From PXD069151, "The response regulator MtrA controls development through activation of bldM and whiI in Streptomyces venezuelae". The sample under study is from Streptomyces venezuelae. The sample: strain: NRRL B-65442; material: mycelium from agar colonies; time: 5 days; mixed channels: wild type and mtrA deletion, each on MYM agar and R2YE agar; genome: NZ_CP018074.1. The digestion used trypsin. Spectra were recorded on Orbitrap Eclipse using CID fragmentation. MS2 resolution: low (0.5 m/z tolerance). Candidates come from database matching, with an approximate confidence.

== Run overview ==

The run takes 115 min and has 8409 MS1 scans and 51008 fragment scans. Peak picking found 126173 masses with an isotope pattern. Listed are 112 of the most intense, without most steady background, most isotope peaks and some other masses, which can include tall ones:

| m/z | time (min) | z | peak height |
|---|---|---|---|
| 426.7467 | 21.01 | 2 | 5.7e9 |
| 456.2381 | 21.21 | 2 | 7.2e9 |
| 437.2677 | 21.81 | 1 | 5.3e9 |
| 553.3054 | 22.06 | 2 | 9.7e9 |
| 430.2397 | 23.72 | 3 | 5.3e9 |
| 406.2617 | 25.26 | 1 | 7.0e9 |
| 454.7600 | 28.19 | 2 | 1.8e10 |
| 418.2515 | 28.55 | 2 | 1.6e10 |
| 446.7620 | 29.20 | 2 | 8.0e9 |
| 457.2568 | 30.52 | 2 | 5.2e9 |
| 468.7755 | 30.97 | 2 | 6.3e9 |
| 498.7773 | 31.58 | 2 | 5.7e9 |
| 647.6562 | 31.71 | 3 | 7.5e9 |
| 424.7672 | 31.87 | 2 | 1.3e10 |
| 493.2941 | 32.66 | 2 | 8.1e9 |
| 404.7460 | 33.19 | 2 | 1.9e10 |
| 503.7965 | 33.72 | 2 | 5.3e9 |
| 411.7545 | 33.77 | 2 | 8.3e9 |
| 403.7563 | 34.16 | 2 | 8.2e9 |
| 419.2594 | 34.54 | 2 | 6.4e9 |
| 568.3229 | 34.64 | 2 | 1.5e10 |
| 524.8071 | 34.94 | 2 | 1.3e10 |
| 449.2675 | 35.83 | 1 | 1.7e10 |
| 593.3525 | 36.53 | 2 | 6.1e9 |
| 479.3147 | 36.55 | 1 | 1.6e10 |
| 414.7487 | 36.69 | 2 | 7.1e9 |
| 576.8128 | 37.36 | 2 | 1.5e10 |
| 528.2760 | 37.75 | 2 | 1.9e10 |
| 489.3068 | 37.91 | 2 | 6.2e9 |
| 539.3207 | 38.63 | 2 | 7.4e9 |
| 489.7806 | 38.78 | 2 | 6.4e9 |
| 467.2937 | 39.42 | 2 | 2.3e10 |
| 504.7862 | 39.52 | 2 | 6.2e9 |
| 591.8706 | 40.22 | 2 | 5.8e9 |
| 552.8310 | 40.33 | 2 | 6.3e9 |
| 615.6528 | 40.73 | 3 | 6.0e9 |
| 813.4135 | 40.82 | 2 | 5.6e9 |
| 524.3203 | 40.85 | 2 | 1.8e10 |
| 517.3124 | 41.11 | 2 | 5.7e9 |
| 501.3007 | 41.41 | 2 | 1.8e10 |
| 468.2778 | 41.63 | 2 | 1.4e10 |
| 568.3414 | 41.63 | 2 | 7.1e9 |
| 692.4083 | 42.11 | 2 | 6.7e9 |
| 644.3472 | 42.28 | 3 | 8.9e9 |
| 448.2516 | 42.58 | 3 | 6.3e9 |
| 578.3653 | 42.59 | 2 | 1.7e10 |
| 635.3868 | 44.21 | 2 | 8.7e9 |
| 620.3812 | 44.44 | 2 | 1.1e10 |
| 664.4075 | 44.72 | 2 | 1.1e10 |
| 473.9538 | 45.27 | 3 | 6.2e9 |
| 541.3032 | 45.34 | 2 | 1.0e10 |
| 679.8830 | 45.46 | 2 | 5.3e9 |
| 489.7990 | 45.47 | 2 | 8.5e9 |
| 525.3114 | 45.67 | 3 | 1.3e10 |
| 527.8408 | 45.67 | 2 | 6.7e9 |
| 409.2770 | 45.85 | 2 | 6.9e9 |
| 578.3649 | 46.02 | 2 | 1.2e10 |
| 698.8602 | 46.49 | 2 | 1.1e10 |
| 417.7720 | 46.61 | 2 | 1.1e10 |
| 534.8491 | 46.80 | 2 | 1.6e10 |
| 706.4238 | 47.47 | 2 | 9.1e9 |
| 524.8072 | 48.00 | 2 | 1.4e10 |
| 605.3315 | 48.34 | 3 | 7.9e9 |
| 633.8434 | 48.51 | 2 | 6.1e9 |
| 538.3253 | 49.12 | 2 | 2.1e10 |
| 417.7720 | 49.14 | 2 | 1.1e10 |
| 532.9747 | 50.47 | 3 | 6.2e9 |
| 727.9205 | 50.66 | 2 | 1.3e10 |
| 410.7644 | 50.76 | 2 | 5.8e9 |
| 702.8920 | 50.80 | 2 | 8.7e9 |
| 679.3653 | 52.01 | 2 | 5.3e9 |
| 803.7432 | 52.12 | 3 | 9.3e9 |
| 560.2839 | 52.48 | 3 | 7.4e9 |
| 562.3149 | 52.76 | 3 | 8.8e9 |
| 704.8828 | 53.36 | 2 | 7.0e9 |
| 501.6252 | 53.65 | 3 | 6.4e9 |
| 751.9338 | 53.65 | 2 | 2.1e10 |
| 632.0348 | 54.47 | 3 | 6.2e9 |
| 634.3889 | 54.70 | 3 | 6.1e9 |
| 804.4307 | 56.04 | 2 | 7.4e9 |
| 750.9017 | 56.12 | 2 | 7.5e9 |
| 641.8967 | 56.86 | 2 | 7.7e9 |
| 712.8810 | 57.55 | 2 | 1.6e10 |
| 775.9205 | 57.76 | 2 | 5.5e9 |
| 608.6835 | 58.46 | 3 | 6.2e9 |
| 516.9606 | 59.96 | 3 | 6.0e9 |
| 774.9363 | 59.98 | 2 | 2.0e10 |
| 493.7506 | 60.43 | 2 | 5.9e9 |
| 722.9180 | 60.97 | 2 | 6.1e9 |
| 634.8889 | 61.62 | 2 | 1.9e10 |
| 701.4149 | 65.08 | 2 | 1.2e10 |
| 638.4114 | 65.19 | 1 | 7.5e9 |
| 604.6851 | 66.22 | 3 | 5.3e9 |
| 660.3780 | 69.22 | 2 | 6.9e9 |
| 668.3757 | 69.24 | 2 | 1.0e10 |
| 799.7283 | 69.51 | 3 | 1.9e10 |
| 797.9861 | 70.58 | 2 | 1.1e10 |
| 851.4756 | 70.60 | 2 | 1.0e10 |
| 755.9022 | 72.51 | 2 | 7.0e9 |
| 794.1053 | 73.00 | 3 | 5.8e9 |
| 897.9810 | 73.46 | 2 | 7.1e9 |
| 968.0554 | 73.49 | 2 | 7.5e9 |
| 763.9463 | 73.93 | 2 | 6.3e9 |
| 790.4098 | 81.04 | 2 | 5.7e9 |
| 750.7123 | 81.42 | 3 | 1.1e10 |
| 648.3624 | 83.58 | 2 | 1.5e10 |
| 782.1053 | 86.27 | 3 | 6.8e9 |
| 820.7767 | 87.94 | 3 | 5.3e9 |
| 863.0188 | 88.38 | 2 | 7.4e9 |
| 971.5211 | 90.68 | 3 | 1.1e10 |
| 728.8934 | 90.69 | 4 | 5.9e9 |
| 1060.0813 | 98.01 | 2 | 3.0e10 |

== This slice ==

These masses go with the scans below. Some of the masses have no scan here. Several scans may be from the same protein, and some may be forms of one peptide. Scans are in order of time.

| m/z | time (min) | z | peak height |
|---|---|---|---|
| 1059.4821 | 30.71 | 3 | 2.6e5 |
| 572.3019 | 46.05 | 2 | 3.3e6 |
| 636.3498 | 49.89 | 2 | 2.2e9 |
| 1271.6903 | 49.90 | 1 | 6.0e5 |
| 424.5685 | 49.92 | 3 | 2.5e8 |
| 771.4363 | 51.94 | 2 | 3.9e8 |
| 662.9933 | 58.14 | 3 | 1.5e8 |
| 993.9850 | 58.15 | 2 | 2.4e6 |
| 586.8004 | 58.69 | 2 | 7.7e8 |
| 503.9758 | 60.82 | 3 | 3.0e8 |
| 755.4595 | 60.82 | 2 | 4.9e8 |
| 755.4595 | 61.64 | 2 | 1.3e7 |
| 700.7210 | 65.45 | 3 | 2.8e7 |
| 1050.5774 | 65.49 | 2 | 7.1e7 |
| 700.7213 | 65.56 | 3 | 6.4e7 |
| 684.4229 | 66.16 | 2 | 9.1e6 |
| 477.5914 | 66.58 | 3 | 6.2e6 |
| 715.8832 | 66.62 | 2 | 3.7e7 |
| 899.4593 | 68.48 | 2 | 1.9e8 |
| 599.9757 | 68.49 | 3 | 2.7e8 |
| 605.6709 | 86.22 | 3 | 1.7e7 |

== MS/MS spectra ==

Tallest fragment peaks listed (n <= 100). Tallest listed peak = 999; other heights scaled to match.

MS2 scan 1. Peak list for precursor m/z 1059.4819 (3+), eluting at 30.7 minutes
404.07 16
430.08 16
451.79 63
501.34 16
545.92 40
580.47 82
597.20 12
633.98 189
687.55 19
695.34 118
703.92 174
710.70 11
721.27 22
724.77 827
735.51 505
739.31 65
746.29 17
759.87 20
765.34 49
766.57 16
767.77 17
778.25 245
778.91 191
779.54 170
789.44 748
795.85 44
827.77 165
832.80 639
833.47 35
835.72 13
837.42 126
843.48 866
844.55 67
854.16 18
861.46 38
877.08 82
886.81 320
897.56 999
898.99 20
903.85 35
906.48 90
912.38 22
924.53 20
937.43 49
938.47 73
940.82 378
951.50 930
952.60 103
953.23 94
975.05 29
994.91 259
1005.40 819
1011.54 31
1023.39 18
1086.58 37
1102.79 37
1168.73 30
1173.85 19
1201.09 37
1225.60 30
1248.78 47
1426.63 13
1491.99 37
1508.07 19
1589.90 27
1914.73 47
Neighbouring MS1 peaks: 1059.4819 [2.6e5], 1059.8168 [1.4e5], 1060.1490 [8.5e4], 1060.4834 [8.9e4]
Rank 1: none found

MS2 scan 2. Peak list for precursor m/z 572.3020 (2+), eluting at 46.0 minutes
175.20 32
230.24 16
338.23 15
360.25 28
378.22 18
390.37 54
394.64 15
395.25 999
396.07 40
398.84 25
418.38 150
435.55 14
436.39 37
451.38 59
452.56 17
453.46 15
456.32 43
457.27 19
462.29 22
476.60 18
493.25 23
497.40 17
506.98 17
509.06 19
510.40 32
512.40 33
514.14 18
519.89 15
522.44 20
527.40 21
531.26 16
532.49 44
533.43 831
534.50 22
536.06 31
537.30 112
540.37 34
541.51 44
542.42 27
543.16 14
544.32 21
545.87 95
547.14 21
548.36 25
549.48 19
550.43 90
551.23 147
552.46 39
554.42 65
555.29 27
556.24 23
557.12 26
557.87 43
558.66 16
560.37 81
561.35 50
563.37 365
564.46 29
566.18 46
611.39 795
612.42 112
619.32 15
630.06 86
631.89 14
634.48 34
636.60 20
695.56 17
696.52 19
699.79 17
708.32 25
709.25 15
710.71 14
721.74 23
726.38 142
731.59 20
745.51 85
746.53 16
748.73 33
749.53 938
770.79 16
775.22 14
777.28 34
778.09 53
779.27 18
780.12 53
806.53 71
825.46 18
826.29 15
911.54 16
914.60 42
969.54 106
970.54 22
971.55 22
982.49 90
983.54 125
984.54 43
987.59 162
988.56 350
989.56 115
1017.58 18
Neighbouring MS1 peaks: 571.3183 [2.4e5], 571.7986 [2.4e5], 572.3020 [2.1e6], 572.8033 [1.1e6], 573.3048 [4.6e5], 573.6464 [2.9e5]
Rank 1: (tmtpro)-LDTDGYR
ID confidence: almost certain
Protein: S-adenosylmethionine synthase (metK, A0A5P2ARG6)
Fragment assignments: 395.25 -> y3 | 749.53 -> b4 | 533.43 -> b2 | 611.39 -> y5 | 563.37 -> prec-H2O++ | 418.38 -> b1 | 726.38 -> y6 | 612.42 -> y5 isotope | 969.54 -> b6 | 806.53 -> b5 | 390.37 -> a1 | 396.07 -> y3 isotope | 634.48 -> b3 | 175.20 -> y1 | 510.40 -> y4 | 708.32 -> y6-H2O | 493.25 -> y4-NH3 | 534.50 -> b2 isotope | 970.54 -> b6 isotope | 709.25 -> y6-H2O isotope

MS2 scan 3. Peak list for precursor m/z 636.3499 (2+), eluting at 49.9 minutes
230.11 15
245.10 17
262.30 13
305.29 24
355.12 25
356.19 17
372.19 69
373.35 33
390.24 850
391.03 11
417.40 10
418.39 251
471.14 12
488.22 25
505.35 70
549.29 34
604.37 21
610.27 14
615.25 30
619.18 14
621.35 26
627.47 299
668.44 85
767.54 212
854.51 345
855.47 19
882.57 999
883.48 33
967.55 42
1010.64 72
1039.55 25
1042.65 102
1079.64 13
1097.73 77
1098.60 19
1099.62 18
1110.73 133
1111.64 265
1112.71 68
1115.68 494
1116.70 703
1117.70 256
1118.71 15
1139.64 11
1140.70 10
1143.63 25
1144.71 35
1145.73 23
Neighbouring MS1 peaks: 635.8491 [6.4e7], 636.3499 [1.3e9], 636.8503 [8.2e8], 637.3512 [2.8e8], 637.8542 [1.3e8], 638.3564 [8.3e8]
Rank 1: (tmtpro)-ISYVDQSR
ID confidence: almost certain
Protein: Energy-dependent translational throttle protein EttA (ettA, A0A5P2AVC7)
Fragment assignments: 882.57 -> b5 | 390.24 -> y3 | 854.51 -> y7 | 627.47 -> prec-H2O++ | 418.39 -> b1 | 767.54 -> b4 or y6 | 668.44 -> b3 | 1097.73 -> b7 | 1010.64 -> b6 | 372.19 -> y3-H2O | 883.48 -> b5 isotope | 488.22 -> y4-NH3 | 604.37 -> y5 | 1098.60 -> b7 isotope | 855.47 -> y7 isotope | 1079.64 -> b7-H2O

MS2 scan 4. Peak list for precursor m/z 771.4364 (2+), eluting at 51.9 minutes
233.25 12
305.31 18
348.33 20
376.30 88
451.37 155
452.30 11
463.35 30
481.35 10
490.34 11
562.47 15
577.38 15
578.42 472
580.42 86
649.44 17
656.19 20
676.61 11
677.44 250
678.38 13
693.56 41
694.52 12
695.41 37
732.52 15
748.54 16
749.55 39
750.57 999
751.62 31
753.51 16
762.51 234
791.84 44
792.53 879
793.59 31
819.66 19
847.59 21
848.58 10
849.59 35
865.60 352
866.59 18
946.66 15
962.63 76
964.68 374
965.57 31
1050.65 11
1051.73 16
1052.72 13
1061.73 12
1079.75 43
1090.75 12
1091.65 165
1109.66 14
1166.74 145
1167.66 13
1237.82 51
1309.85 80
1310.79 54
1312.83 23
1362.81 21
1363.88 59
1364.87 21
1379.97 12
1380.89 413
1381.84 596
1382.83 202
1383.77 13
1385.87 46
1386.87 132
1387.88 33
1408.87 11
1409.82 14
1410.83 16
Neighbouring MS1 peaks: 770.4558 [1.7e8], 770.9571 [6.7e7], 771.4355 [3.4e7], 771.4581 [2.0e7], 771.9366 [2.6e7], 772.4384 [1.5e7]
Rank 1: (tmtpro)-ASDVDGLEK(tmtpro)
ID confidence: almost certain
Protein: AsnC family transcriptional regulator (DEJ49_21090, A0A5P2CN59)
Fragment assignments: 750.57 -> y4 | 792.53 -> b5 | 578.42 -> b3 | 964.68 -> y6 | 865.60 -> y5 | 677.44 -> b4 | 762.51 -> prec-H2O++ | 1091.65 -> b8 | 451.37 -> y1 | 1166.74 -> y8 | 376.30 -> b1 | 580.42 -> y2 | 962.63 -> b7 | 1079.75 -> y7 | 693.56 -> y3 | 849.59 -> b6 | 965.57 -> y6 isotope | 793.59 -> b5 isotope | 751.62 -> y4 isotope | 463.35 -> b2 | 847.59 -> y5-H2O | 348.33 -> a1 | 866.59 -> y5 isotope | 1167.66 -> y8 isotope | 678.38 -> b4 isotope | 694.52 -> y3 isotope | 452.30 -> y1 isotope

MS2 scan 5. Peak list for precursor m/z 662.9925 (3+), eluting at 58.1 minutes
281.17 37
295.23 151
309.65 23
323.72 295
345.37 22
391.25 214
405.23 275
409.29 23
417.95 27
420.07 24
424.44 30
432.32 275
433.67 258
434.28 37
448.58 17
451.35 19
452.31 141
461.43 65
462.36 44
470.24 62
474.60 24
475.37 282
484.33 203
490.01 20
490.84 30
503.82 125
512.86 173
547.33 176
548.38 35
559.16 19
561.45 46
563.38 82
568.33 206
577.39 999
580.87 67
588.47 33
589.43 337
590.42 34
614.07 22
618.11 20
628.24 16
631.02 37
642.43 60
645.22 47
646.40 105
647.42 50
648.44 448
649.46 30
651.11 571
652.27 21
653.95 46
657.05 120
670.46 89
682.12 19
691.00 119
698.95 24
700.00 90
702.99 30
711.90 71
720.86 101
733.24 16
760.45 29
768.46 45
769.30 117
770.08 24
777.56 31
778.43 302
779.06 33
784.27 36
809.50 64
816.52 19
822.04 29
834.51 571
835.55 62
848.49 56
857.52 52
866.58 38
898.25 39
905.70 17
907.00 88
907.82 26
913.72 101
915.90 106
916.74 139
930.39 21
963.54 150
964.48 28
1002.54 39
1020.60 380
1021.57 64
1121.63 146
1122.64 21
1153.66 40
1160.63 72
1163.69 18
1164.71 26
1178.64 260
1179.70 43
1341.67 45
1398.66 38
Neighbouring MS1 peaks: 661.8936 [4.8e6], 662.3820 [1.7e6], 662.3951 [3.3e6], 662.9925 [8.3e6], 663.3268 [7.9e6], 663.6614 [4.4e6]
Rank 1: (tmtpro)-FHGYGTGEWTDSAVR
ID confidence: almost certain
Protein: CCA tRNA nucleotidyltransferase (DEJ50_16390, A0A5P2D1Y0)
Fragment assignments: 577.39 -> b8++ | 834.51 -> y7 | 648.44 -> y6 | 1020.60 -> y9 | 589.43 -> b2 | 778.43 -> b11++ | 323.72 -> b3++ | 405.23 -> b4++ | 432.32 -> y4 | 1178.64 -> y11 | 433.67 -> b5++ | 568.33 -> b8-H2O++ | 484.33 -> b6++ | 547.33 -> y5 | 512.86 -> b7++ or y14+++ | 295.23 -> b2++ | 963.54 -> y8 | 1121.63 -> y10 | 452.31 -> b1 | 503.82 -> b7-H2O++ | 657.05 -> prec-H2O+++ | 691.00 -> y13-H2O++ | 646.40 -> b3 | 720.86 -> b10++ | 700.00 -> y13++ | 670.46 -> b9++ | 907.00 -> b14++ | 1160.63 -> y11-H2O | 1021.57 -> y9 isotope | 809.50 -> b4 | 835.55 -> y7 isotope | 857.52 -> b13++ | 647.42 -> b3 isotope | 768.46 -> y14++ | 1341.67 -> y12 | 1179.70 -> y11 isotope | 1153.66 -> b8 | 1002.54 -> y9-H2O | 1398.66 -> y13 | 866.58 -> b5 | 548.38 -> y5 isotope | 590.42 -> b2 isotope | 649.46 -> y6 isotope | 424.44 -> a1 | 822.04 -> b12++ | 964.48 -> y8 isotope | 417.95 -> y7++ | 345.37 -> y3 | 1122.64 -> y10 isotope

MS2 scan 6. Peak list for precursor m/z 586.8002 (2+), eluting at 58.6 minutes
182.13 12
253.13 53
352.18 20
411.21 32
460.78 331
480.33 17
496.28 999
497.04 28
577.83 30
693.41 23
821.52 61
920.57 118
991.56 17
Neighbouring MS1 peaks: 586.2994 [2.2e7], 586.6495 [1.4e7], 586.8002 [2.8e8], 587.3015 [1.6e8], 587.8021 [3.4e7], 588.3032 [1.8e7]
Rank 1: (tmtpro)-C(cam)EVQVAY
ID confidence: almost certain
Protein: S-adenosylmethionine synthase (metK, A0A5P2ARG6)
Fragment assignments: 920.57 -> b5 | 821.52 -> b4 | 253.13 -> y2 | 577.83 -> prec-H2O++ | 693.41 -> b3 | 352.18 -> y3 | 991.56 -> b6 | 480.33 -> y4 | 182.13 -> y1

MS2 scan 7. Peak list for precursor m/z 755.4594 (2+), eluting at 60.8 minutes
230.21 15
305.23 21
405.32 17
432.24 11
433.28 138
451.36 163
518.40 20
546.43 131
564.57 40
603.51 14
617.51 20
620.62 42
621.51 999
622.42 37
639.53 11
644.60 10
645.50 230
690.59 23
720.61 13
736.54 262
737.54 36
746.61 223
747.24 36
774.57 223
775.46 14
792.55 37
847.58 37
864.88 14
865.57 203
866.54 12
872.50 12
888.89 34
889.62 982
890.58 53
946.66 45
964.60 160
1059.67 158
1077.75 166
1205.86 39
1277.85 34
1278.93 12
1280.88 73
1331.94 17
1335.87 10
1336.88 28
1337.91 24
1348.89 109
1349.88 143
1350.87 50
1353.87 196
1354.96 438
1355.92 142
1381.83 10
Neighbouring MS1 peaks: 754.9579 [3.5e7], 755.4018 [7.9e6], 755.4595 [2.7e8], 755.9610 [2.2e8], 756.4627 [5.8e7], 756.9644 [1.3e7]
Rank 1: (tmtpro)-QLVEDGIK(tmtpro)
ID confidence: almost certain
Protein: S-adenosylmethionine synthase (metK, A0A5P2ARG6)
Fragment assignments: 621.51 -> y3 | 889.62 -> b5 | 736.54 -> y4 | 645.50 -> b3 | 774.57 -> b4 | 746.61 -> prec-H2O++ | 865.57 -> y5 | 1077.75 -> y7 | 451.36 -> y1 | 964.60 -> y6 | 1059.67 -> b7 | 433.28 -> b1 or y5++ | 546.43 -> b2 | 890.58 -> b5 isotope | 564.57 -> y2 | 622.42 -> y3 isotope | 847.58 -> y5-H2O | 737.54 -> y4 isotope | 518.40 -> a2 | 617.51 -> a3 | 405.32 -> a1 | 775.46 -> b4 isotope | 603.51 -> y3-H2O | 866.54 -> y5 isotope | 872.50 -> b5-NH3

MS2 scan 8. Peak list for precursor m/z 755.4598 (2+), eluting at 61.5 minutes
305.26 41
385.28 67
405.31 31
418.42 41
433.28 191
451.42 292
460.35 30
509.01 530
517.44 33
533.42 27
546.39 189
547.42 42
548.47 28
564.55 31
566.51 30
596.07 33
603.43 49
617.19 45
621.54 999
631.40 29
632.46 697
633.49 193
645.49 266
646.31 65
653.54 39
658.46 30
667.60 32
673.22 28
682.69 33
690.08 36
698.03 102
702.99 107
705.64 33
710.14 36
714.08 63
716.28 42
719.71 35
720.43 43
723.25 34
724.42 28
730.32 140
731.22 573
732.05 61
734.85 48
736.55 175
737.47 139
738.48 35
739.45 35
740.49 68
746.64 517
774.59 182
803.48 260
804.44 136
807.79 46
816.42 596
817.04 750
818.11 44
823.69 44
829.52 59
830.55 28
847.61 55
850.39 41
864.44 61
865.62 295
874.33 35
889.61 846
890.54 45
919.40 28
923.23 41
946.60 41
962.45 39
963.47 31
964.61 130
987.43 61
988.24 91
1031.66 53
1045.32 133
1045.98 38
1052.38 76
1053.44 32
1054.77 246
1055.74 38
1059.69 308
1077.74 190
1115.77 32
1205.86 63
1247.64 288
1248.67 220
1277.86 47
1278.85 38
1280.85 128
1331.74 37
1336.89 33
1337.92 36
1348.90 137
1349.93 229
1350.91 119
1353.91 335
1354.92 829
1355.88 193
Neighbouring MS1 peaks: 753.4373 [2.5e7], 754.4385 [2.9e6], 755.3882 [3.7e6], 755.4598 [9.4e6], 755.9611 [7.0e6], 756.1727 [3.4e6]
Same precursor as scan 7. Shared peaks include scan 7's b7, y1, y2, y3, y4, y5, y6 and y7.
Rank 1: (tmtpro)-QLVEDGIK(tmtpro)
ID confidence: almost certain
Protein: S-adenosylmethionine synthase (metK, A0A5P2ARG6)
Fragment assignments: 621.54 -> y3 | 889.61 -> b5 | 746.64 -> prec-H2O++ | 1059.69 -> b7 | 865.62 -> y5 | 451.42 -> y1 | 645.49 -> b3 | 433.28 -> b1 | 1077.74 -> y7 | 546.39 -> b2 | 774.59 -> b4 | 736.55 -> y4 | 964.61 -> y6 | 646.31 -> b3 isotope | 847.61 -> y5-H2O | 1031.66 -> a7 | 890.54 -> b5 isotope | 564.55 -> y2 | 405.31 -> a1

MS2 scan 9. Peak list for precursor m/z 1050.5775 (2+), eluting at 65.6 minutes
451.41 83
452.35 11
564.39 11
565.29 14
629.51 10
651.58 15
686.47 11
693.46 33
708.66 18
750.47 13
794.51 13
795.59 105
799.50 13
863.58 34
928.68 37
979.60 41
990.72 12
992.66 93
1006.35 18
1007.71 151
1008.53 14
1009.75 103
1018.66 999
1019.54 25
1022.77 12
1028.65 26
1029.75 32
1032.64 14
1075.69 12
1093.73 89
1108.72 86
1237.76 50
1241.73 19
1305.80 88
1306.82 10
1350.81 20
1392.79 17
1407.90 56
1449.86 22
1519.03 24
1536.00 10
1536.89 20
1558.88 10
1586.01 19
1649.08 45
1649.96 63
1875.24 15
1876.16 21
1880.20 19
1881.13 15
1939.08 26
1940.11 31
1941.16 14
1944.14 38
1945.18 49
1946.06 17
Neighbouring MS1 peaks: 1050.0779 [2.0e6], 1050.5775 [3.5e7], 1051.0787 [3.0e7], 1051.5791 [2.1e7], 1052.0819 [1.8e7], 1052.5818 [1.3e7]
Rank 1: (tmtpro)-M(ox)IQGLETPDSGSIK(tmtpro)
ID confidence: almost certain
Protein: Energy-dependent translational throttle protein EttA (ettA, A0A5P2AVC7)
Fragment assignments: 1007.71 -> y7 | 795.59 -> y5 | 992.66 -> b6 | 1093.73 -> b7 | 1305.80 -> b9 | 1108.72 -> y8 | 451.41 -> y1 | 1649.96 -> b13 | 1407.90 -> y11 | 1237.76 -> y9 | 1649.08 -> y13 | 863.58 -> b5 | 693.46 -> b3 | 1449.86 -> b11 | 1350.81 -> y10 | 1536.89 -> b12 | 1392.79 -> b10 | 651.58 -> y3 | 1008.53 -> y7 isotope | 750.47 -> b4 | 1075.69 -> b7-H2O | 1306.82 -> b9 isotope

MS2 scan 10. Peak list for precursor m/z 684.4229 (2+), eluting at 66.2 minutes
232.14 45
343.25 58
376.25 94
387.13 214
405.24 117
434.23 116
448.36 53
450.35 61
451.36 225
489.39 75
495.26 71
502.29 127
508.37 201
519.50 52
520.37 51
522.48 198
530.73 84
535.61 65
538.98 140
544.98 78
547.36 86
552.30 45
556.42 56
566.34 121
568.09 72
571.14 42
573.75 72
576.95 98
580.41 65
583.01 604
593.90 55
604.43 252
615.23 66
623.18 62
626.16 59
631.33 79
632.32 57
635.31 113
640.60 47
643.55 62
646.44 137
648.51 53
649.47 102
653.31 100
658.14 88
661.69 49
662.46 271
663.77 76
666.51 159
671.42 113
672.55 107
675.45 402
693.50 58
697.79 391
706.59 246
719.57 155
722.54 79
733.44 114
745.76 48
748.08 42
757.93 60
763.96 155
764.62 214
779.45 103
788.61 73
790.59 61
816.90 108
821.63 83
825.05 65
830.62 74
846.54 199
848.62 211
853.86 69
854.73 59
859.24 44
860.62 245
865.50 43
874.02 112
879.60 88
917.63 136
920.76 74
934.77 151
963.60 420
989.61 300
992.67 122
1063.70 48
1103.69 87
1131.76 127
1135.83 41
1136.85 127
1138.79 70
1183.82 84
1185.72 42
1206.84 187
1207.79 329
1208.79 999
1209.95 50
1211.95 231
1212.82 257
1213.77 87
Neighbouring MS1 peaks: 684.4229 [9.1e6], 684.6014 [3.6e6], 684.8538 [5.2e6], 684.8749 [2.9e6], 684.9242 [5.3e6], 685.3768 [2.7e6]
Rank 1: (tmtpro)-AIDALEK(tmtpro)
ID confidence: more likely than not
Protein: Aspartokinase (DEJ50_17645, A0A5P2D2I0), if the peptide is right
Fragment assignments: 604.43 -> b3 | 451.36 -> y1 | 764.62 -> y4 | 917.63 -> b6 | 992.67 -> y6 | 376.25 -> b1 | 879.60 -> y5 | 489.39 -> b2 | 788.61 -> b5 | 580.41 -> y2 | 693.50 -> y3

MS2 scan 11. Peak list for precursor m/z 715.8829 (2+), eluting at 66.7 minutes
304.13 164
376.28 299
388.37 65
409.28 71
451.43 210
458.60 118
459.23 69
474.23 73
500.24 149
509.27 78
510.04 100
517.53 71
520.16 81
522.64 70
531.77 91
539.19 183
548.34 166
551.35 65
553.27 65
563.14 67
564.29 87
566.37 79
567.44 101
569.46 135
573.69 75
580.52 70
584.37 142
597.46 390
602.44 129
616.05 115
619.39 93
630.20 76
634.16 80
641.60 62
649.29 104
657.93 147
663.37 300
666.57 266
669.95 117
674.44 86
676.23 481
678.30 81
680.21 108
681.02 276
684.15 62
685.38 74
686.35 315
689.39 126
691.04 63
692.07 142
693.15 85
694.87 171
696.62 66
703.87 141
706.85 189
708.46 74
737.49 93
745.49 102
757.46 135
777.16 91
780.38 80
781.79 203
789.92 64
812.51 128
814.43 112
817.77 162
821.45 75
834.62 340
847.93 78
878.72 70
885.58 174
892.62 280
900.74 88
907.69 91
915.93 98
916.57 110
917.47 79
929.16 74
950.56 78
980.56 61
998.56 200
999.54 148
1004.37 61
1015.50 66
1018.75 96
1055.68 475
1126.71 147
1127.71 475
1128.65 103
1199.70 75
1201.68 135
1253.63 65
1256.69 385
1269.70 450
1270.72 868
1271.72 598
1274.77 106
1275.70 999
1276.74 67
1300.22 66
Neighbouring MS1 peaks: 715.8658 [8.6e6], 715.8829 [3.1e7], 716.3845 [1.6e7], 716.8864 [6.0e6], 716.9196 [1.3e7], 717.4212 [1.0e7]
Rank 1: (tmtpro)-AYFAQLEER
ID confidence: almost certain
Protein: histidine kinase (DEJ48_17455, A0A5P2BWW2)
Fragment assignments: 1127.71 -> b7 | 1055.68 -> y8 | 1256.69 -> b8 | 686.35 -> b3 | 376.28 -> b1 | 892.62 -> y7 | 998.56 -> b6 | 706.85 -> prec-H2O++ | 539.19 -> b2 | 885.58 -> b5 | 304.13 -> y2 | 999.54 -> b6 isotope | 757.46 -> b4 | 1128.65 -> b7 isotope | 745.49 -> y6 | 674.44 -> y5 | 980.56 -> b6-H2O

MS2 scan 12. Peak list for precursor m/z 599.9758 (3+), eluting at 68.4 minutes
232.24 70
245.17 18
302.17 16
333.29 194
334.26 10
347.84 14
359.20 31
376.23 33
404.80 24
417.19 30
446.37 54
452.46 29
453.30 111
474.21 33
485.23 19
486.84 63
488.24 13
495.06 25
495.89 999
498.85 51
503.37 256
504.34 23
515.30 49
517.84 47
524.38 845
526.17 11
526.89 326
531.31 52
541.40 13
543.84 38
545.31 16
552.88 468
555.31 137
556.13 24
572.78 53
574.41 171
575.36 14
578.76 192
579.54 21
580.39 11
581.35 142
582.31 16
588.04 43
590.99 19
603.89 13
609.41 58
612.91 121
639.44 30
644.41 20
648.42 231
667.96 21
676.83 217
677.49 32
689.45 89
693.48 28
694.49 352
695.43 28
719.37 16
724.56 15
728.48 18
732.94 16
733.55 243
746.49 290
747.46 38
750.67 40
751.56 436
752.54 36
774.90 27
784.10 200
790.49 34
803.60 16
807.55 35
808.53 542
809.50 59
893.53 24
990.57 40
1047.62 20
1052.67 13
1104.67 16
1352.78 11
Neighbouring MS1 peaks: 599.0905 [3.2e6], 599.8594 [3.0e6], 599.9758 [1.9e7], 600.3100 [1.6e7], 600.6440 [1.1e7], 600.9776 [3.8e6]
Rank 1: (tmtpro)-FEIGGPM(ox)GDAGLTGR
ID confidence: almost certain
Protein: S-adenosylmethionine synthase (metK, A0A5P2ARG6)
Fragment assignments: 495.89 -> y10++ | 524.38 -> y11++ | 808.53 -> b5 | 552.88 -> y12++ | 751.56 -> b4 | 694.49 -> b3 | 526.89 -> b7++ | 746.49 -> y8 | 503.37 -> y5 | 733.55 -> b12++ or b4-H2O | 648.42 -> b10++ | 676.83 -> b11++ | 784.10 -> b13++ | 333.29 -> y3 | 574.41 -> y6 | 581.35 -> b2 | 555.31 -> b8++ | 612.91 -> b9++ | 453.30 -> b6++ | 689.45 -> y7 | 232.24 -> y2 | 486.84 -> y10-H2O++ | 809.50 -> b5 isotope | 609.41 -> y13++ | 446.37 -> y4 | 515.30 -> y11-H2O++ | 517.84 -> b7-H2O++ | 990.57 -> y10 | 747.46 -> y8 isotope | 543.84 -> y12-H2O++ | 752.54 -> b4 isotope | 790.49 -> b5-H2O | 639.44 -> b10-H2O++ | 452.46 -> b1 | 695.43 -> b3 isotope | 893.53 -> y9 | 504.34 -> y5 isotope | 667.96 -> b11-H2O++ | 1047.62 -> y11 | 582.31 -> b2 isotope | 575.36 -> y6 isotope

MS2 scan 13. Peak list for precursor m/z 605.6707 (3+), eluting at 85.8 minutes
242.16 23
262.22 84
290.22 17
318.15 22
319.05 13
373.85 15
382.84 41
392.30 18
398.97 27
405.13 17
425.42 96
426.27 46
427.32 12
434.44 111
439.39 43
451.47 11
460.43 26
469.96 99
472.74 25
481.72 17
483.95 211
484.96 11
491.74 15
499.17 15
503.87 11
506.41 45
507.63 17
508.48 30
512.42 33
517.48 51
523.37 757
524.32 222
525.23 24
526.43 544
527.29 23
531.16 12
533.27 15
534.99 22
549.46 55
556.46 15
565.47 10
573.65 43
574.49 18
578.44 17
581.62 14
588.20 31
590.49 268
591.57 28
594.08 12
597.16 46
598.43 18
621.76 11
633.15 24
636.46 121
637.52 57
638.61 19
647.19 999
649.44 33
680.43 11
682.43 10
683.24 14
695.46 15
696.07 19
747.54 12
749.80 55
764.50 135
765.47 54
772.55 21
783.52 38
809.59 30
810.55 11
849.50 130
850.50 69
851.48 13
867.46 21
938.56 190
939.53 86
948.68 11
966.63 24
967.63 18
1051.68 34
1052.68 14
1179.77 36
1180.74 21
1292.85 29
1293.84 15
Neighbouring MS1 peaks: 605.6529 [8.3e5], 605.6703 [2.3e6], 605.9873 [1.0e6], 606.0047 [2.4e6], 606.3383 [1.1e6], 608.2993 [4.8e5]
Rank 1: (tmtpro)-LDFEEIQIPPGPR
ID confidence: almost certain
Protein: Energy-dependent translational throttle protein EttA (ettA, A0A5P2AVC7)
Fragment assignments: 647.19 -> b8++ | 523.37 -> y5 | 526.43 -> b6++ | 590.49 -> b7++ | 524.32 -> y5 isotope | 938.56 -> b5 | 764.50 -> y7 | 636.46 -> y6 | 469.96 -> b5++ | 939.53 -> b5 isotope | 262.22 -> y5++ | 637.52 -> y6 isotope | 765.47 -> y7 isotope | 517.48 -> b6-H2O++ | 506.41 -> y5-NH3 | 439.39 -> y8++ | 382.84 -> y7++ | 1179.77 -> b7 | 1051.68 -> b6 | 809.59 -> b4 | 1292.85 -> b8 | 772.55 -> b11++ | 1180.74 -> b7 isotope | 1293.84 -> b8 isotope | 1052.68 -> b6 isotope | 810.55 -> b4 isotope

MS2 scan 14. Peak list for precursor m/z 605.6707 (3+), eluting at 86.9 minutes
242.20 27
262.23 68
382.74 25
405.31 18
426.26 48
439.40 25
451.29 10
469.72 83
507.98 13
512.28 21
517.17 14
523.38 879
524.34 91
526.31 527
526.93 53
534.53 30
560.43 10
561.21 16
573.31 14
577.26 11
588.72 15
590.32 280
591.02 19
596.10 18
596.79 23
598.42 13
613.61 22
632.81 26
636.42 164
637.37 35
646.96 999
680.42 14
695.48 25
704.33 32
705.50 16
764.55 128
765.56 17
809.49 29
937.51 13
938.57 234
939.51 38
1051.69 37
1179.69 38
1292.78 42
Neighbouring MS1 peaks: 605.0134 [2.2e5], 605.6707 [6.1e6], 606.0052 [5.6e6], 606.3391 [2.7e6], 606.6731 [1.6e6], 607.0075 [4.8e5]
The same precursor as scan 13. Shared peaks include scan 13's b8, b8++, y5, y5++, y6, y7, y7++ and y8++.
Rank 1: (tmtpro)-LDFEEIQIPPGPR
ID confidence: almost certain
Protein: Energy-dependent translational throttle protein EttA (ettA, A0A5P2AVC7)
Fragment assignments: 646.96 -> b8++ | 523.38 -> y5 | 526.31 -> b6++ | 590.32 -> b7++ | 938.57 -> b5 | 636.42 -> y6 | 764.55 -> y7 | 524.34 -> y5 isotope | 469.72 -> b5++ | 262.23 -> y5++ | 426.26 -> y4 | 1292.78 -> b8 | 939.51 -> b5 isotope | 1179.69 -> b7 | 1051.69 -> b6 | 637.37 -> y6 isotope | 809.49 -> b4 | 632.81 -> y11-H2O++ | 695.48 -> b9++ | 382.74 -> y7++ | 439.40 -> y8++ | 765.56 -> y7 isotope | 680.42 -> b3

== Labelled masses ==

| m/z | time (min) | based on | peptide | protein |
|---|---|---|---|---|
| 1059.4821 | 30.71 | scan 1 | no label | - |
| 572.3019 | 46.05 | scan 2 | (tmtpro)-LDTDGYR | metK |
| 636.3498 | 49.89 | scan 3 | (tmtpro)-ISYVDQSR | ettA |
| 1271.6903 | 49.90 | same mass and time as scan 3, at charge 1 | (tmtpro)-ISYVDQSR | ettA |
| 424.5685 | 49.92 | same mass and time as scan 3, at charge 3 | (tmtpro)-ISYVDQSR | ettA |
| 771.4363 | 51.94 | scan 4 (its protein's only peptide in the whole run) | (tmtpro)-ASDVDGLEK(tmtpro) | AsnC family transcriptional regulator (A0A5P2CN59) (rests on one peptide) |
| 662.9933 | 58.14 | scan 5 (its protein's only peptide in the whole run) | (tmtpro)-FHGYGTGEWTDSAVR | CCA tRNA nucleotidyltransferase (A0A5P2D1Y0) (rests on one peptide) |
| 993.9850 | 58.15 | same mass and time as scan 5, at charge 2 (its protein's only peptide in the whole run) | (tmtpro)-FHGYGTGEWTDSAVR | CCA tRNA nucleotidyltransferase (A0A5P2D1Y0) (rests on one peptide) |
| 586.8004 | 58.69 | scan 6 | (tmtpro)-C(cam)EVQVAY | metK |
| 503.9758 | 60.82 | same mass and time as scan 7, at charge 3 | (tmtpro)-QLVEDGIK(tmtpro) | metK |
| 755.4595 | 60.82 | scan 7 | (tmtpro)-QLVEDGIK(tmtpro) | metK |
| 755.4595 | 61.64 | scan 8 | (tmtpro)-QLVEDGIK(tmtpro) | metK |
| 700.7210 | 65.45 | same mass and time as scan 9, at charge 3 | (tmtpro)-M(ox)IQGLETPDSGSIK(tmtpro) | ettA |
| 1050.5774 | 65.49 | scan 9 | (tmtpro)-M(ox)IQGLETPDSGSIK(tmtpro) | ettA |
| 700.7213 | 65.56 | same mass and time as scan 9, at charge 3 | (tmtpro)-M(ox)IQGLETPDSGSIK(tmtpro) | ettA |
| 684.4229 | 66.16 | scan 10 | (tmtpro)-AIDALEK(tmtpro) (uncertain) | Aspartokinase (A0A5P2D2I0), if the peptide is right |
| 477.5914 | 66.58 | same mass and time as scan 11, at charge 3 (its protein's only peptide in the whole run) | (tmtpro)-AYFAQLEER | histidine kinase (A0A5P2BWW2) (rests on one peptide) |
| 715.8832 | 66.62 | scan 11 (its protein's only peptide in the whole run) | (tmtpro)-AYFAQLEER | histidine kinase (A0A5P2BWW2) (rests on one peptide) |
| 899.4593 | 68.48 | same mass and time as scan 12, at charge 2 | (tmtpro)-FEIGGPM(ox)GDAGLTGR | metK |
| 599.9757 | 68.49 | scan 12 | (tmtpro)-FEIGGPM(ox)GDAGLTGR | metK |
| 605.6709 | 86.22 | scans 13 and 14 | (tmtpro)-LDFEEIQIPPGPR | ettA |

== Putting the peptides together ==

- Scans 2, 6, 7, 8 and 12: 4 peptides of S-adenosylmethionine synthase (metK, A0A5P2ARG6). These scans cover residues 230-244, 253-267 and 317-323 of its 407 residues.
- Scans 3, 9, 13 and 14: 3 peptides of Energy-dependent translational throttle protein EttA (ettA, A0A5P2AVC7). These scans cover residues 304-316, 366-379 and 386-393 of its 554 residues.